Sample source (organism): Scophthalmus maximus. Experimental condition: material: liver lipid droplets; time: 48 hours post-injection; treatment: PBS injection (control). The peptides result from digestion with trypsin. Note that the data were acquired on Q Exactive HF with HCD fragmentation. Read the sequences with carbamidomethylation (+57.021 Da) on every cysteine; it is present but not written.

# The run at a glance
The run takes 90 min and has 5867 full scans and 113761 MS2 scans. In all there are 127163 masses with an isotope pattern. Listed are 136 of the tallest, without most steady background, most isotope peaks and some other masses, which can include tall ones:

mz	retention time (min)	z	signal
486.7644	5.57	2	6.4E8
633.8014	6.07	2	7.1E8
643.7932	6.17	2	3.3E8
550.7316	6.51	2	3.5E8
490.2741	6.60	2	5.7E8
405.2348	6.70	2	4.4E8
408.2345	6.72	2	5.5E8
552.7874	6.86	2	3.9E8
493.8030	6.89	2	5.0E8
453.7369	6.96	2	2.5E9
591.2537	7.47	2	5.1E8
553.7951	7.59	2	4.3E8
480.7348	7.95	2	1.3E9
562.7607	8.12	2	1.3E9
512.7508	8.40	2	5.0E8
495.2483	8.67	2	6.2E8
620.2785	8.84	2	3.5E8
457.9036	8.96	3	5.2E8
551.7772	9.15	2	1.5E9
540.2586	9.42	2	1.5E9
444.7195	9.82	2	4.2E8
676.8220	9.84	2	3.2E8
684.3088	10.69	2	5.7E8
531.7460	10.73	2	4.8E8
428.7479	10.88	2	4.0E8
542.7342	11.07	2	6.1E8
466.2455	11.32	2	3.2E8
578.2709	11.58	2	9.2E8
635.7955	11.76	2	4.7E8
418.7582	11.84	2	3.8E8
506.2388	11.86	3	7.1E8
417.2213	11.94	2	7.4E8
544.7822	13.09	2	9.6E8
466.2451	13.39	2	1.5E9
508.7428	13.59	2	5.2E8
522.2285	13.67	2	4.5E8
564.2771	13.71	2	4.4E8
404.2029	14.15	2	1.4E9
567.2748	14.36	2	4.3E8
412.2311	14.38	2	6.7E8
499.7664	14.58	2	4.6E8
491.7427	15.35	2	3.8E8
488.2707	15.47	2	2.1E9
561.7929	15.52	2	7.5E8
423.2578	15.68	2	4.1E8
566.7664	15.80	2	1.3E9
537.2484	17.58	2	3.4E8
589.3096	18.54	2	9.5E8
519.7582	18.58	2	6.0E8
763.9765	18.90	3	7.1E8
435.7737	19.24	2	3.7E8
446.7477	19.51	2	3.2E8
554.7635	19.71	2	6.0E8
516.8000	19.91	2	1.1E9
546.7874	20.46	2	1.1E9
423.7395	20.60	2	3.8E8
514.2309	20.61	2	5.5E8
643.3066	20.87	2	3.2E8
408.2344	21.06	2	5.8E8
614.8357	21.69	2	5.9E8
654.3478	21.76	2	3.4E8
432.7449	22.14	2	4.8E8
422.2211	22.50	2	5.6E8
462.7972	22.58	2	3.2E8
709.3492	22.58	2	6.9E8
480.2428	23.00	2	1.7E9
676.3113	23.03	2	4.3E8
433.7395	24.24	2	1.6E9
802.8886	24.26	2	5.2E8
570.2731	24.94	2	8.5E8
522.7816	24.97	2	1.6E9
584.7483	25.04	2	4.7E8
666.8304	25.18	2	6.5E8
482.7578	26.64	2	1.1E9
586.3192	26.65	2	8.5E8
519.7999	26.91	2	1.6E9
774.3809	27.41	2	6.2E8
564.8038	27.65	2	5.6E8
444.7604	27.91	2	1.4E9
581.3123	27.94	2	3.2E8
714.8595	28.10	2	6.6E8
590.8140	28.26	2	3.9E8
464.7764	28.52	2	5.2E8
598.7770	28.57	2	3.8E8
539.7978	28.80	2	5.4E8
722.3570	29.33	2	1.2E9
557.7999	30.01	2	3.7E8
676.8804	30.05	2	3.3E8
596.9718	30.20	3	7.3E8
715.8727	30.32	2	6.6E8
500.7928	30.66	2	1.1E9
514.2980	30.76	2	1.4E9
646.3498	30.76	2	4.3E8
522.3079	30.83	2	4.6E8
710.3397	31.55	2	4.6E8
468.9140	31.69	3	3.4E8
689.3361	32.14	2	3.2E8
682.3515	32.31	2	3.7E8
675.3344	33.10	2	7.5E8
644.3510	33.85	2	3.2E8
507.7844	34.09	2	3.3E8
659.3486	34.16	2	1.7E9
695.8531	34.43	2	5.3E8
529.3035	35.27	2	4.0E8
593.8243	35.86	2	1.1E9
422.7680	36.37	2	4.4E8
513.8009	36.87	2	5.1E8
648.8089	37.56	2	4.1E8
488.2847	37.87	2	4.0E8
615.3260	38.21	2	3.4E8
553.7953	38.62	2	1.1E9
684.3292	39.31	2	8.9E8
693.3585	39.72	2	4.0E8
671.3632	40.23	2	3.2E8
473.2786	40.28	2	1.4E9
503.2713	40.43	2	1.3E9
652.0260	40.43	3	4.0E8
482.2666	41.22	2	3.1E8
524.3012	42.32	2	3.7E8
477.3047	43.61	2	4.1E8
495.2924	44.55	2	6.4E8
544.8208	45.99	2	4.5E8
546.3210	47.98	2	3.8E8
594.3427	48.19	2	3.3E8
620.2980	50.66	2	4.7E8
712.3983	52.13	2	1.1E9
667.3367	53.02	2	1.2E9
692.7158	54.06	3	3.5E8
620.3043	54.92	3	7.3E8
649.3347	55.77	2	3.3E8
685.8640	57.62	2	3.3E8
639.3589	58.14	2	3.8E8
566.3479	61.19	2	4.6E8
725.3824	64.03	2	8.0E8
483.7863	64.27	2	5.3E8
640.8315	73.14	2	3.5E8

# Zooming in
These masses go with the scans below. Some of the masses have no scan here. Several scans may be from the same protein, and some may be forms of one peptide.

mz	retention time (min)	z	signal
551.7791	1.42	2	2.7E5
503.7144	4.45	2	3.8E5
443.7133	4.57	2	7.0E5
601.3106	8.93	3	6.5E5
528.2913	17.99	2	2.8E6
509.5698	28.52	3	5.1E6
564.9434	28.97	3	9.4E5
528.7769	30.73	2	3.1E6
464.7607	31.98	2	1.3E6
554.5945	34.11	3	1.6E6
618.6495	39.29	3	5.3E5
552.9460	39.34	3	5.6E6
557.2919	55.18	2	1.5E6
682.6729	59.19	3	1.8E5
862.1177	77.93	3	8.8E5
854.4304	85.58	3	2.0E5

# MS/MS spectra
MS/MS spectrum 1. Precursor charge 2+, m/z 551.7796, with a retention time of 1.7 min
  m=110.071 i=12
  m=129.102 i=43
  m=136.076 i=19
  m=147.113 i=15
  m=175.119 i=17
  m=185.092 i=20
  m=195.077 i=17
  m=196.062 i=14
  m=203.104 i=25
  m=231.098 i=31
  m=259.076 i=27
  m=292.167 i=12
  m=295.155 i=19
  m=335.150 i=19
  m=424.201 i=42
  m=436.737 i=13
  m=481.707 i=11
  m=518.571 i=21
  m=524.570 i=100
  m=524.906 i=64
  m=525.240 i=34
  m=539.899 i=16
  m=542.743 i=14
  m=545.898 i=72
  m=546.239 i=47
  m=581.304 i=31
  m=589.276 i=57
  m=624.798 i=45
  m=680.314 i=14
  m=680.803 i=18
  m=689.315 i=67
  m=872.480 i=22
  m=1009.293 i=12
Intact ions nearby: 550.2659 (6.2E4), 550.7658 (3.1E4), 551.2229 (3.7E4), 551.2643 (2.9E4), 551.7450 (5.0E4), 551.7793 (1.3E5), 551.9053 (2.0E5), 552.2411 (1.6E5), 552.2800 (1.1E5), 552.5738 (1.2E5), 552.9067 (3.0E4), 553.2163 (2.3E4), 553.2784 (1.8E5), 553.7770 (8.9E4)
Proposed peptides: no confident match

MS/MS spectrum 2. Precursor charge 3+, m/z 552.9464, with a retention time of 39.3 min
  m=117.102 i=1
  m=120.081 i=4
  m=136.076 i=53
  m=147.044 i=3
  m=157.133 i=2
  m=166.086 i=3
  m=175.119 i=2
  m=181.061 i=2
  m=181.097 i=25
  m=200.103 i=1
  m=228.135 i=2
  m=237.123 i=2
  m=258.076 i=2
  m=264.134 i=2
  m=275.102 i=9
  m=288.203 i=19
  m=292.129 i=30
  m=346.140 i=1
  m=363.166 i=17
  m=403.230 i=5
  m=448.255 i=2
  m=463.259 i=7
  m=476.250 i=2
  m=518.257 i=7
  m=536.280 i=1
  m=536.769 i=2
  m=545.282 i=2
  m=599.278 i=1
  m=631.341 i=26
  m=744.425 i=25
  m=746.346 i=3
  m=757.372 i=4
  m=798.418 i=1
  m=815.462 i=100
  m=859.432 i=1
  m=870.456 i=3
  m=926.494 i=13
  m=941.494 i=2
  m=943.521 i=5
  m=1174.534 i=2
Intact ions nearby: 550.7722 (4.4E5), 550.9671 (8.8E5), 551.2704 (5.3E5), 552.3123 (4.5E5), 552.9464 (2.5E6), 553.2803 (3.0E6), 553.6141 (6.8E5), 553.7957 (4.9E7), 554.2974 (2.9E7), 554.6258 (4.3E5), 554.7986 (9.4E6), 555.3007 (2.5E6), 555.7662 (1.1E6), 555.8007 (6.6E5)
Proposed peptides:
#1 VQAAIGEELFDEAHK: probable
Source protein: glutathione transferase (F2P81_010818, A0A2U9BR20)
Identified fragments: 120.081 (Imm-F), 228.135 (b2), 599.278 (y5), 746.346 (y6), 859.432 (y7), 1174.534 (y10)
Likely also present: YQAILDDLR (2+), giving 175.119 (y1), 288.203 (y2), 292.129 (b2), 363.166 (b3), 403.230 (y3), 476.250 (b4), 518.257 (y4), 631.341 (y5), 744.425 (y6), 815.462 (y7), 943.521 (y8)

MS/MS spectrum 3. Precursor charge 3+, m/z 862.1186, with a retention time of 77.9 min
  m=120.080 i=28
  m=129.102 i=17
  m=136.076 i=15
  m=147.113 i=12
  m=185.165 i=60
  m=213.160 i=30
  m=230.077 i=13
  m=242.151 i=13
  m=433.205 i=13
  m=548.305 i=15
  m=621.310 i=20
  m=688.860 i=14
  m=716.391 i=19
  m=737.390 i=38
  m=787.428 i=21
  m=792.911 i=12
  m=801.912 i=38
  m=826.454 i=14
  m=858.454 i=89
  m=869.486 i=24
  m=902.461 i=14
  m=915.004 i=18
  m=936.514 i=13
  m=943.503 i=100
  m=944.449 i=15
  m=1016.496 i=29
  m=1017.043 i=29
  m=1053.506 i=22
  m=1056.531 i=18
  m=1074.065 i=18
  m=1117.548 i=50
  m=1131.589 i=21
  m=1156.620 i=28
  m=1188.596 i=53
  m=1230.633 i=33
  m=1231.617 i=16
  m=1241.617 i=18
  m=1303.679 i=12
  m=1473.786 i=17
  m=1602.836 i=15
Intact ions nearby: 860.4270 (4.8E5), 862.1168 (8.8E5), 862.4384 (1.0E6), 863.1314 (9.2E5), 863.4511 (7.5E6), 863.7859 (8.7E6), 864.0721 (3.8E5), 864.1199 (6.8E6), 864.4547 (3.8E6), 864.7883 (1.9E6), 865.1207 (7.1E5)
Proposed peptides:
#1 IQGPDTSPFLQGIITNDAGLLEER: probable
Source protein: Iron-sulfur cluster assembly factor IBA57, mitochondrial (F2P81_000478, A0A2U9BJ29)
Identified fragments: 120.080 (Imm-F), 242.151 (b2), 433.205 (y3), 716.391 (y6), 787.428 (y7), 902.461 (y8), 943.503 (y17²⁺), 1016.496 (y9), 1056.531 (b10), 1117.548 (y10), 1230.633 (y11), 1241.617 (b12)

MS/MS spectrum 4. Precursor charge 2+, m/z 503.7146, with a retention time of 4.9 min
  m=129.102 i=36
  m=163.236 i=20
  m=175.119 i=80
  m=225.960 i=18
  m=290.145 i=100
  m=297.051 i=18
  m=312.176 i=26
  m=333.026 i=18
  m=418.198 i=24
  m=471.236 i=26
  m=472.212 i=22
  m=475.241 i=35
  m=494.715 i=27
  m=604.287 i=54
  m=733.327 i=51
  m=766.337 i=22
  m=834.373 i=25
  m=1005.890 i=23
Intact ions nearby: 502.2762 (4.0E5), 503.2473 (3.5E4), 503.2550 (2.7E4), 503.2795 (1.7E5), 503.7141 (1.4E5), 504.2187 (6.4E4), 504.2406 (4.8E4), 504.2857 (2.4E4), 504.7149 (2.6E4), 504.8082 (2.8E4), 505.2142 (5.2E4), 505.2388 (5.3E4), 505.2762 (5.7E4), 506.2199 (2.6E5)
Proposed peptides:
#1 GDTEEYHR: confident
Source protein: Iron-sulfur cluster assembly factor IBA57, mitochondrial (F2P81_000478, A0A2U9BJ29)
Identified fragments: 175.119 (y1), 312.176 (y2), 475.241 (y3), 494.715 (precursor-H2O²⁺), 604.287 (y4), 733.327 (y5), 834.373 (y6)

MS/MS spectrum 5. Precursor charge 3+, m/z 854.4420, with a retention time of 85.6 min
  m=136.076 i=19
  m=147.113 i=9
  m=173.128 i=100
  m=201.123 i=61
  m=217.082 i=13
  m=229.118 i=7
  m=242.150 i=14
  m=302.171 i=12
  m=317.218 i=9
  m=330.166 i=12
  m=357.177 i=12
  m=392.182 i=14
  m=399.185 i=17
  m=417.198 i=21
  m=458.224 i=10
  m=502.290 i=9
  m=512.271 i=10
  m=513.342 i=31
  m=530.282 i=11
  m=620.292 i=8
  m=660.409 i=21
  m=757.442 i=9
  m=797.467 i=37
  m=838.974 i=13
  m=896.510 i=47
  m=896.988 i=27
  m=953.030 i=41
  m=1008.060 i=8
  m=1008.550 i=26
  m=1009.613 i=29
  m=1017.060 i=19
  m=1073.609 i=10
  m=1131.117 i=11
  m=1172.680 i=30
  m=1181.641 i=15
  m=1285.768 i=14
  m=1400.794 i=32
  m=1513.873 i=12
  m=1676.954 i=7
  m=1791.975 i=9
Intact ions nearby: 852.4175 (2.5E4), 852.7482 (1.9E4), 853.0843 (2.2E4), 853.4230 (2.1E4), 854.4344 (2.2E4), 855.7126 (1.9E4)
Proposed peptides: no reliable match
Seems to contain ions of: SLTDLQLDYIDLYLVHFPVGLK (3+), giving 147.113 (y1), 201.123 (b2), 302.171 (b3), 317.218 (y3), 417.198 (b4), 513.342 (y5), 530.282 (b5), 660.409 (y6), 797.467 (y7), 1009.613 (y9), 1172.680 (y10), 1285.768 (y11), 1400.794 (y12), 1513.873 (y13), 1791.975 (y15)

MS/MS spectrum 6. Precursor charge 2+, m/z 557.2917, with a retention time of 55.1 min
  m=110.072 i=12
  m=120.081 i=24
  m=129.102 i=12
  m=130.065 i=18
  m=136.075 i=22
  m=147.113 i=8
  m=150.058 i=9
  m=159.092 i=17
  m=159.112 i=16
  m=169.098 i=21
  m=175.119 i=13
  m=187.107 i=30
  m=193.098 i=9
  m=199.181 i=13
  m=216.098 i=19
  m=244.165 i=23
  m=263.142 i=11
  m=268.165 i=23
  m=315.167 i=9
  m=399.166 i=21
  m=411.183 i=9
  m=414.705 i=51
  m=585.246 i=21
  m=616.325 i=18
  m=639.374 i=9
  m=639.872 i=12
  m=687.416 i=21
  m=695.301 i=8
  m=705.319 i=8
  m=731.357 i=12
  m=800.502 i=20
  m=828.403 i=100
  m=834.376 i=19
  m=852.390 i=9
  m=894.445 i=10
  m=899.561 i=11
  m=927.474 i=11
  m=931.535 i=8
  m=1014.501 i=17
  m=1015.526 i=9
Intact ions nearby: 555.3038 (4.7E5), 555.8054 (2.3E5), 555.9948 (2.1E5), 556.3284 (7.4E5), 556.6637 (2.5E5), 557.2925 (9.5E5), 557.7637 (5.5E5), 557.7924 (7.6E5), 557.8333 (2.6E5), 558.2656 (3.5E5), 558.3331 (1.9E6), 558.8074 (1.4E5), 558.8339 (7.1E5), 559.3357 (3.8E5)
Proposed peptides:
#1 VSVPDWWPK: confident
Source protein: Iron-sulfur cluster assembly factor IBA57, mitochondrial (F2P81_000478, A0A2U9BJ29)
Identified fragments: 129.102 (y1-H2O), 147.113 (y1), 159.092 (Imm-W), 159.112 (a2), 169.098 (b2-H2O), 187.107 (b2), 244.165 (y2), 268.165 (b3-H2O), 399.166 (internal PDW), 414.705 (y6²⁺), 585.246 (internal PDWW), 616.325 (y4), 731.357 (y5), 828.403 (y6), 927.474 (y7), 1014.501 (y8)

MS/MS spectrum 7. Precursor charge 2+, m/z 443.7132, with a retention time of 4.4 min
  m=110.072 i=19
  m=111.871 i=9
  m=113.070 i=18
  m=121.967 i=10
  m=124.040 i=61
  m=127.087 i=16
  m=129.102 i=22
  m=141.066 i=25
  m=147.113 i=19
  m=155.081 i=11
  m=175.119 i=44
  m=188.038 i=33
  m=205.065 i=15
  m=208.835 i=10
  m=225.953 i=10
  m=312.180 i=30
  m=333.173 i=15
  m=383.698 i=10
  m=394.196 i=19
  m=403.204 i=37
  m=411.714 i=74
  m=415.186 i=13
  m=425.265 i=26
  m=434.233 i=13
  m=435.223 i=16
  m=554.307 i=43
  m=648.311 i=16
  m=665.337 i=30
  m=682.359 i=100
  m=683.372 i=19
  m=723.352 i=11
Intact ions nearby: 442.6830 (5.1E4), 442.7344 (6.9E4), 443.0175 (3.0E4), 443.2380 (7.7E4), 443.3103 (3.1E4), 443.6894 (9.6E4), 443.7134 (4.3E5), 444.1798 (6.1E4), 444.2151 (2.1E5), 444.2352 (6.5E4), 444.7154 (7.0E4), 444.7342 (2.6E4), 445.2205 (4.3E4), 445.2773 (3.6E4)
Proposed peptides:
#1 GM[Oxidation]QELHR: confident
Source protein: Mannosyltransferase (ALG12, A0A8D3BAN1)
Identified fragments: 110.072 (Imm-H), 141.066 (b2-CH4SO), 175.119 (y1), 205.065 (b2), 312.180 (y2), 333.173 (y5-NH3²⁺), 411.714 (precursor-CH4SO²⁺), 425.265 (y3), 554.307 (y4), 648.311 (b6-CH4SO), 665.337 (y5-NH3), 682.359 (y5)

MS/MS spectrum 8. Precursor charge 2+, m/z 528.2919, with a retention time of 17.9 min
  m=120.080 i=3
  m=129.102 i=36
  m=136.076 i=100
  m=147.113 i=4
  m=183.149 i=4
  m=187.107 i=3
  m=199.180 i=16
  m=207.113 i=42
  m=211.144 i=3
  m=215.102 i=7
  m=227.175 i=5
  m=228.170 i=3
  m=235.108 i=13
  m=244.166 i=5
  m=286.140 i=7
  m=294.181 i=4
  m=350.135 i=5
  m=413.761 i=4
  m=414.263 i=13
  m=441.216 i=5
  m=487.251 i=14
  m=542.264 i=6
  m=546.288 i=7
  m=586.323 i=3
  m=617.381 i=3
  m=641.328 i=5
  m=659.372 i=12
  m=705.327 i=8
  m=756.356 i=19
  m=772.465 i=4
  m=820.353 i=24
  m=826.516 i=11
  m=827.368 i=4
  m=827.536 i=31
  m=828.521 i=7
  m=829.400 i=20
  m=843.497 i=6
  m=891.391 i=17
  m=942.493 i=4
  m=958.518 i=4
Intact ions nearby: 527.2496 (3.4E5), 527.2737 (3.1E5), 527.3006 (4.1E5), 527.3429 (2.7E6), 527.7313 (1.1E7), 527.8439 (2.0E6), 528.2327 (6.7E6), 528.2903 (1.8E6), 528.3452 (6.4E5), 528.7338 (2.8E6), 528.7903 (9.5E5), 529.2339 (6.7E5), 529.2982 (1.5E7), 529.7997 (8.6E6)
Proposed peptides:
#1 ILGADVPQDK: probable
Source protein: glutathione transferase (F2P81_010818, A0A2U9BR20)
Identified fragments: 129.102 (y1-H2O), 147.113 (y1), 199.180 (a2), 227.175 (b2), 487.251 (y4), 586.323 (y5), 829.400 (y8), 942.493 (y9)
Likely also present: YADYTM[Oxidation]FK (2+), giving 235.108 (b2), 294.181 (y2), 350.135 (b3), 441.216 (y3), 542.264 (y4), 705.327 (y5), 820.353 (y6), 891.391 (y7)

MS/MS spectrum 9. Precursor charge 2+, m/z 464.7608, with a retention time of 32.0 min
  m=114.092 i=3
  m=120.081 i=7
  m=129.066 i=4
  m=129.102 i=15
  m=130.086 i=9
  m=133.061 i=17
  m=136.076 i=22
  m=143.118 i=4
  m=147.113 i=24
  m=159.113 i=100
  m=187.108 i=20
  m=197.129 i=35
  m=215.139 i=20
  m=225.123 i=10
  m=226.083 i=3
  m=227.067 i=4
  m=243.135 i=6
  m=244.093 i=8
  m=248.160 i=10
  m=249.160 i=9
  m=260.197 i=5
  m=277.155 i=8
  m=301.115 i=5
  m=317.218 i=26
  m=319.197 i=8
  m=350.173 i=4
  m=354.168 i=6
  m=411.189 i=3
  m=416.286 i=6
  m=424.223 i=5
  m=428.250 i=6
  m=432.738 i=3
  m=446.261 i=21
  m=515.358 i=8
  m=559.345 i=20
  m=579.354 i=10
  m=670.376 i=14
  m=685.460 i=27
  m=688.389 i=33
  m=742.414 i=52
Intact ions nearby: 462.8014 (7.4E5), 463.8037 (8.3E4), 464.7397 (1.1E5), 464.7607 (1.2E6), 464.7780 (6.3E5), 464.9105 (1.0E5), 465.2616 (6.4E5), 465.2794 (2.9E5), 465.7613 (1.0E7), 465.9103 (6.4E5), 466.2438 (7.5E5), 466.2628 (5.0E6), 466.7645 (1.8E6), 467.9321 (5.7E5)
Proposed peptides:
#1 SVYIFATK: confident
Source protein: glutathione transferase (F2P81_010818, A0A2U9BR20)
Identified fragments: 120.081 (Imm-F), 129.102 (y1-H2O), 130.086 (y1-NH3), 136.076 (Imm-Y), 147.113 (y1), 159.113 (a2), 187.108 (b2), 225.123 (y4-NH3²⁺), 248.160 (y2), 249.160 (internal YI-CO), 277.155 (internal YI), 319.197 (y3), 350.173 (b3), 424.223 (internal YIF), 579.354 (y5), 742.414 (y6)
Likely also present: DQGIVVGIK (2+), giving 244.093 (b2), 260.197 (y2), 301.115 (b3), 317.218 (y3), 416.286 (y4), 515.358 (y5), 685.460 (y7)

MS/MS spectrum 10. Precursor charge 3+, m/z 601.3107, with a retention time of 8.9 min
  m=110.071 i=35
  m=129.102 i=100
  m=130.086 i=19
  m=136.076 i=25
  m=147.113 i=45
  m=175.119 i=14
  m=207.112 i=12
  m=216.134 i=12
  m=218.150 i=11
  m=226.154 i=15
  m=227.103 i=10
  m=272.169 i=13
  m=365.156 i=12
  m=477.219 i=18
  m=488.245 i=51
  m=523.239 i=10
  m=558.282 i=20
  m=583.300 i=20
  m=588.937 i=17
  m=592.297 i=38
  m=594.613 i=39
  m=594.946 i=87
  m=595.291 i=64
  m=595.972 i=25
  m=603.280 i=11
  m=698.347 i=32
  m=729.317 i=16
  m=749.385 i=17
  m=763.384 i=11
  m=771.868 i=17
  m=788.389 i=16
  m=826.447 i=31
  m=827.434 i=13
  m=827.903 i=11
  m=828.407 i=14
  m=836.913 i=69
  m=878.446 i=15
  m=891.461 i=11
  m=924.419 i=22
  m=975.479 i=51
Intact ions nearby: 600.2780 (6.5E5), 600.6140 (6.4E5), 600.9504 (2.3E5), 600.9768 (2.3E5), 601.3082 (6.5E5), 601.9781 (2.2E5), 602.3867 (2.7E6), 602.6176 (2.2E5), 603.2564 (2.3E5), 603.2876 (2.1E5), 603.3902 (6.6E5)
Proposed peptides:
#1 KPGQEASKPELCSLEK with an M+1 precursor: probable
Source protein: Iron-sulfur cluster assembly factor IBA57, mitochondrial (F2P81_000478, A0A2U9BJ29)
Identified fragments: 129.102 (y1-H2O), 130.086 (y1-NH3), 147.113 (y1), 216.134 (internal SK), 226.154 (b2), 227.103 (internal PE), 488.245 (y8²⁺), 558.282 (y15³⁺), 698.347 (b7), 749.385 (y6), 763.384 (b14²⁺), 788.389 (y14²⁺), 826.447 (b8), 827.903 (b15²⁺), 828.407 (y15-NH3²⁺), 836.913 (y15²⁺), 975.479 (y8)

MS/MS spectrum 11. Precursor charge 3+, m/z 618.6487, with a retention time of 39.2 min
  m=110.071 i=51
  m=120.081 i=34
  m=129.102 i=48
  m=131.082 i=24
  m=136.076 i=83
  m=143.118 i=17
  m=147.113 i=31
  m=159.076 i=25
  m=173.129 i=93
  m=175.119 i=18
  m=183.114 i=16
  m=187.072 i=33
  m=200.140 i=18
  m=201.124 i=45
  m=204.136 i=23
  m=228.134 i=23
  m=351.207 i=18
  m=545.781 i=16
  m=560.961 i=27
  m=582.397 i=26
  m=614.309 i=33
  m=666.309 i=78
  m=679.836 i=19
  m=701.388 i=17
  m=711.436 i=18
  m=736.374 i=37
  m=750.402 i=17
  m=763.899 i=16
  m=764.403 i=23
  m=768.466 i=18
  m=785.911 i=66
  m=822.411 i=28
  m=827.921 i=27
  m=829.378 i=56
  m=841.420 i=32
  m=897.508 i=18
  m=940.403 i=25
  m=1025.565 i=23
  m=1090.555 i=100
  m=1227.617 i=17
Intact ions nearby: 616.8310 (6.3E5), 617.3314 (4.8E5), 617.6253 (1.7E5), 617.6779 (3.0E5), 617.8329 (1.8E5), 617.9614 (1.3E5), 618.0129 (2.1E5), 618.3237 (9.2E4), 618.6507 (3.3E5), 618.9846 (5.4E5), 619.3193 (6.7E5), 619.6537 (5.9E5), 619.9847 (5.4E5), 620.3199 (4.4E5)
Proposed peptides:
#1 KLNLLEGEQYGEEFGK: confident
Source protein: glutathione transferase (F2P81_010818, A0A2U9BR20)
Identified fragments: 120.081 (Imm-F), 129.102 (y1-H2O), 136.076 (Imm-Y), 147.113 (y1), 204.136 (y2), 351.207 (y3), 582.397 (b5), 666.309 (y6), 711.436 (b6), 768.466 (b7), 829.378 (y7), 897.508 (b8), 940.403 (y8-NH3), 1025.565 (b9), 1227.617 (b11-H2O)

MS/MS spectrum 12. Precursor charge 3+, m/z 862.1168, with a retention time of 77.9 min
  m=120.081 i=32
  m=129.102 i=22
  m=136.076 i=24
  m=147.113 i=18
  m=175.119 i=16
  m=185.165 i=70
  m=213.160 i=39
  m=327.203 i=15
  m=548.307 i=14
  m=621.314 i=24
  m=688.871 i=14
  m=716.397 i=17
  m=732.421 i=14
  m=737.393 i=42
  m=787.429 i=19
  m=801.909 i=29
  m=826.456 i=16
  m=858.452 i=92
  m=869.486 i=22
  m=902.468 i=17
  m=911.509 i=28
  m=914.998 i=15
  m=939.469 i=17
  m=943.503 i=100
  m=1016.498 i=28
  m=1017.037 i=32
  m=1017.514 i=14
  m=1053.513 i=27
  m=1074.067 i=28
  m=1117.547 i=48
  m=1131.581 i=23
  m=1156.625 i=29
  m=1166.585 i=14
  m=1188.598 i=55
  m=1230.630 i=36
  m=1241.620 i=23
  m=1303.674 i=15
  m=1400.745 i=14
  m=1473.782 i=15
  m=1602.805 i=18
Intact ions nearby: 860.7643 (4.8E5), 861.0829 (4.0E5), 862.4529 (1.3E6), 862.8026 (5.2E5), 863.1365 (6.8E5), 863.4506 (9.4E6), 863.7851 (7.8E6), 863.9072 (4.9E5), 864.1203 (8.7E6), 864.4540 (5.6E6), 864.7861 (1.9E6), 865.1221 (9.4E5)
Same precursor as scan 3 and at about the same time. Shared peaks include that scan's b12, y6, y7, y8, y9, y10, y11 and y17²⁺.
Proposed peptides:
#1 IQGPDTSPFLQGIITNDAGLLEER: probable
Source protein: Iron-sulfur cluster assembly factor IBA57, mitochondrial (F2P81_000478, A0A2U9BJ29)
Identified fragments: 120.081 (Imm-F), 175.119 (y1), 716.397 (y6), 787.429 (y7), 902.468 (y8), 943.503 (y17²⁺), 1016.498 (y9), 1117.547 (y10), 1166.585 (b11-H2O), 1230.630 (y11), 1241.620 (b12), 1400.745 (y13)

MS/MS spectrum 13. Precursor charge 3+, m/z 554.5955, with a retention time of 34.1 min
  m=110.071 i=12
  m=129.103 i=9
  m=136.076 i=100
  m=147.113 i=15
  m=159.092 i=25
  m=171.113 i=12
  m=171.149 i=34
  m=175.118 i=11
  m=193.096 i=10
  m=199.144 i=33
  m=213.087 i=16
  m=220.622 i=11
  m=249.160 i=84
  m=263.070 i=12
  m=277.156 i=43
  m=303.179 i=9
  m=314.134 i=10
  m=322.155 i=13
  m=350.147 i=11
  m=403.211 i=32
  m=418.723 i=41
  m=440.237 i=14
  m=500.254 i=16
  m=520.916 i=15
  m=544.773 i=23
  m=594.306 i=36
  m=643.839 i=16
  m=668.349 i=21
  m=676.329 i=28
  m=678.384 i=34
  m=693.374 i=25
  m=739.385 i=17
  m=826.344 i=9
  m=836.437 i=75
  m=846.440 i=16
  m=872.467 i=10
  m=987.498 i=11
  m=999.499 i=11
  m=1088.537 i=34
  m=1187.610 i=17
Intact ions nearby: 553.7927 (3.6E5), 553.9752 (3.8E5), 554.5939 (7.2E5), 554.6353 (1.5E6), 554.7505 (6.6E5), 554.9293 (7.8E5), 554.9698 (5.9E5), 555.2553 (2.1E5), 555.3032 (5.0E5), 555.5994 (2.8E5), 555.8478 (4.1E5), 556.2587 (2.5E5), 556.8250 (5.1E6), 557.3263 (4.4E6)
Proposed peptides:
#1 TPDYWYPADLHQR: confident
Source protein: glutathione transferase (F2P81_010818, A0A2U9BR20)
Identified fragments: 110.071 (Imm-H), 136.076 (Imm-Y), 159.092 (Imm-W), 171.113 (a2), 175.118 (y1), 213.087 (internal PD), 220.622 (y3²⁺), 303.179 (y2), 314.134 (b3), 322.155 (internal YW-CO), 350.147 (internal YW), 418.723 (y7²⁺), 440.237 (y3), 500.254 (y8²⁺), 520.916 (y12³⁺), 668.349 (y5), 739.385 (y6), 826.344 (b6), 836.437 (y7), 999.499 (y8)
Likely also present: YIVVVTDGHPITGYK (3+), giving 147.113 (y1), 277.156 (b2), 678.384 (y6), 872.467 (y8), 1088.537 (y10), 1187.610 (y11)

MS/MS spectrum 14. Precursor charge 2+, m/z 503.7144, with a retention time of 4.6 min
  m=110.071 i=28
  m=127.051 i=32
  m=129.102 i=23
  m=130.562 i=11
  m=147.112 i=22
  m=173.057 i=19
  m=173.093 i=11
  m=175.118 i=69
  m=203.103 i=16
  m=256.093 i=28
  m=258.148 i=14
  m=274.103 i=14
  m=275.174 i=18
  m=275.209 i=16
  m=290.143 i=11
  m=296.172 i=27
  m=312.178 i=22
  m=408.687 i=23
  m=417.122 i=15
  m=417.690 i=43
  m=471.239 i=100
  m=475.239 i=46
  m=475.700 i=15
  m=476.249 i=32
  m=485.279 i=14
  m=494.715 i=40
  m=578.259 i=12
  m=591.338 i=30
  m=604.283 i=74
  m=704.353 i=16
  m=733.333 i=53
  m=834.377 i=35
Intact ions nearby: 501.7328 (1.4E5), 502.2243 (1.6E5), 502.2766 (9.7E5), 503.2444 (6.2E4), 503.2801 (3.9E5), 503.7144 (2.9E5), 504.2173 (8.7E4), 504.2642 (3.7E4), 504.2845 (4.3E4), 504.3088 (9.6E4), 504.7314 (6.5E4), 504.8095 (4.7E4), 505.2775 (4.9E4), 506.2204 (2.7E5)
Same precursor as scan 4 and at about the same time. Shared peaks include scan 4's y1, y2, y3, y4, y5 and y6.
Proposed peptides:
#1 GDTEEYHR: confident
Source protein: Iron-sulfur cluster assembly factor IBA57, mitochondrial (F2P81_000478, A0A2U9BJ29)
Identified fragments: 110.071 (Imm-H), 173.057 (b2), 175.118 (y1), 256.093 (b3-H2O), 274.103 (b3), 312.178 (y2), 408.687 (y6-H2O²⁺), 417.690 (y6²⁺), 475.239 (y3), 494.715 (precursor-H2O²⁺), 604.283 (y4), 733.333 (y5), 834.377 (y6)

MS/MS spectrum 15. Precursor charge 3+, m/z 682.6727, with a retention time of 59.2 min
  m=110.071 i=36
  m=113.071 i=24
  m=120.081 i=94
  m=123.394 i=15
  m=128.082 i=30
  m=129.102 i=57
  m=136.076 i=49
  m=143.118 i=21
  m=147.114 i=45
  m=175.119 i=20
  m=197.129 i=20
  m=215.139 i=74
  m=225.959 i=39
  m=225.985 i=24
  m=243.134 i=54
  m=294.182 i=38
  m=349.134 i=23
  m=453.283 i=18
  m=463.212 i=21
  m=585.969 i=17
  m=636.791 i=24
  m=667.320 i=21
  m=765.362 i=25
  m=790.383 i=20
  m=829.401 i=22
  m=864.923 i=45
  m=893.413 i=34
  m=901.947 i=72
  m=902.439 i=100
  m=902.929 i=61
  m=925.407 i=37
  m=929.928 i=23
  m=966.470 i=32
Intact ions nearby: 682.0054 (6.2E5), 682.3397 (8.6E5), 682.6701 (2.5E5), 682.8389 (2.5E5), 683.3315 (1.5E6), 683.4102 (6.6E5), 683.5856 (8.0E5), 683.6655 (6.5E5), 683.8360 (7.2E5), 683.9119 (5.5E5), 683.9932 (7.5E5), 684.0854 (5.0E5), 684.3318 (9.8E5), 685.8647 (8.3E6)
Proposed peptides: none found

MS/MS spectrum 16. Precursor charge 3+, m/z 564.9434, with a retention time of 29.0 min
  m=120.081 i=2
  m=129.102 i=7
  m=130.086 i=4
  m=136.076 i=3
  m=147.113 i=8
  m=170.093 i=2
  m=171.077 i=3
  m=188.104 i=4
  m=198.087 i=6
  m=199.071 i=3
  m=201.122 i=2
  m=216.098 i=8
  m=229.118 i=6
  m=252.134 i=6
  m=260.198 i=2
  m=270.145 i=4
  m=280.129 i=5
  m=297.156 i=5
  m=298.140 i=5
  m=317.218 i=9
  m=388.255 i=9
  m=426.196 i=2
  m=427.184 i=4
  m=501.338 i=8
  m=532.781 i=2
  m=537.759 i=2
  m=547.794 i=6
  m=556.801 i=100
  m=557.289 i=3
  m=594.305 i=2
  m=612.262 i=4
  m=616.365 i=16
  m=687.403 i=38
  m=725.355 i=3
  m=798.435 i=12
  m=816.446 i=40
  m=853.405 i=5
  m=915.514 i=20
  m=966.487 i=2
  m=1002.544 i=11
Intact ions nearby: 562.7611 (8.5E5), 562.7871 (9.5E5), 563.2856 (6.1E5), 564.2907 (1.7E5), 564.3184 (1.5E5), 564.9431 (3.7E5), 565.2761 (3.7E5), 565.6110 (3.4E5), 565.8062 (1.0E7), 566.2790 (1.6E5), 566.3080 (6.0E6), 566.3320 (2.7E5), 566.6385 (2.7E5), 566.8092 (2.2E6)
Proposed peptides:
#1 VNEYLSWQHM[Oxidation]TIR: possible
Source protein: glutathione transferase (F2P81_010818, A0A2U9BR20), if the peptide is right
Identified fragments: 136.076 (Imm-Y), 537.759 (y8²⁺), 594.305 (y9²⁺)
Likely also present: QSVEADIAGLK (2+), giving 147.113 (y1), 216.098 (b2), 260.198 (y2), 317.218 (y3), 388.255 (y4), 501.338 (y5), 616.365 (y6), 687.403 (y7), 816.446 (y8), 915.514 (y9), 1002.544 (y10)

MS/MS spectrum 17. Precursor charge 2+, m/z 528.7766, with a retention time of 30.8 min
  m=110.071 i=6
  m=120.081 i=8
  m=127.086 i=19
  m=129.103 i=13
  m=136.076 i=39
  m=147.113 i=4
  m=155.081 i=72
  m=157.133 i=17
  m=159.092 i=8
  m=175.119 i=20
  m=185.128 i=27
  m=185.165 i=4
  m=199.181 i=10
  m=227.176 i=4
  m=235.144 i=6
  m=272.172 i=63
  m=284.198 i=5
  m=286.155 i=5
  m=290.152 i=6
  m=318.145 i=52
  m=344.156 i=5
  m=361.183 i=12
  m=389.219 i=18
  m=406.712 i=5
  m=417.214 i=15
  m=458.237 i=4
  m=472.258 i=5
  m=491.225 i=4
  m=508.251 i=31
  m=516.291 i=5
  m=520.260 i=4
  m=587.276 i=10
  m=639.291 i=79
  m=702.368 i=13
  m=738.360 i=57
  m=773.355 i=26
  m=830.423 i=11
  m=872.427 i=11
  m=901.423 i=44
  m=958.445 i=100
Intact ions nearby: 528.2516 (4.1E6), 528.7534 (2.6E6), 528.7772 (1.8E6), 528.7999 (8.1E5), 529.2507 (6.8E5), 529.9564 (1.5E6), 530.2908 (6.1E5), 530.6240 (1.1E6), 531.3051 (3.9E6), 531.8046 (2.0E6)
Proposed peptides:
#1 ALVWEADPR: confident
Source protein: Iron-sulfur cluster assembly factor IBA57, mitochondrial (F2P81_000478, A0A2U9BJ29)
Identified fragments: 157.133 (a2), 159.092 (Imm-W), 175.119 (y1), 185.128 (b2), 272.172 (y2), 284.198 (b3), 458.237 (y4), 520.260 (precursor-NH3²⁺), 587.276 (y5), 773.355 (y6), 872.427 (y7)

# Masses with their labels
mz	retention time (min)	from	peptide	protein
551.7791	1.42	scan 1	unassigned	-
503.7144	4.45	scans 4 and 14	GDTEEYHR	Iron-sulfur cluster assembly factor IBA57, mitochondrial (A0A2U9BJ29)
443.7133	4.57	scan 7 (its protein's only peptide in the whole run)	GM[Oxidation]QELHR	ALG12 (rests on one peptide)
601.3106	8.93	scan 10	KPGQEASKPELCSLEK with an M+1 precursor	Iron-sulfur cluster assembly factor IBA57, mitochondrial (A0A2U9BJ29)
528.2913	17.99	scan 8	ILGADVPQDK	glutathione transferase (A0A2U9BR20)
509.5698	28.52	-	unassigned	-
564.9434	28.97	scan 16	VNEYLSWQHM[Oxidation]TIR (uncertain)	glutathione transferase (A0A2U9BR20), if the peptide is right
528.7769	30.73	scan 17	ALVWEADPR	Iron-sulfur cluster assembly factor IBA57, mitochondrial (A0A2U9BJ29)
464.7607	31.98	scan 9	SVYIFATK	glutathione transferase (A0A2U9BR20)
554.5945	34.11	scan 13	TPDYWYPADLHQR	glutathione transferase (A0A2U9BR20)
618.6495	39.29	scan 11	KLNLLEGEQYGEEFGK	glutathione transferase (A0A2U9BR20)
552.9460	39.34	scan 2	VQAAIGEELFDEAHK	glutathione transferase (A0A2U9BR20)
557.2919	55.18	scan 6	VSVPDWWPK	Iron-sulfur cluster assembly factor IBA57, mitochondrial (A0A2U9BJ29)
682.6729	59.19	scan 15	unassigned	-
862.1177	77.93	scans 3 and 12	IQGPDTSPFLQGIITNDAGLLEER	Iron-sulfur cluster assembly factor IBA57, mitochondrial (A0A2U9BJ29)
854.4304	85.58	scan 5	unassigned	-

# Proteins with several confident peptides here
- Scans 2, 8, 9, 11 and 13: 5 peptides of glutathione transferase (F2P81_010818, A0A2U9BR20). These scans cover residues 42-49, 58-73, 106-118, 149-158 and 224-238 of its 267 residues. Scan 16 may belong here too.
- Scans 3, 4, 6, 10, 12, 14 and 17: 5 peptides of Iron-sulfur cluster assembly factor IBA57, mitochondrial (F2P81_000478, A0A2U9BJ29). These scans cover residues 68-91, 169-193, 219-226 and 348-356 of its 361 residues.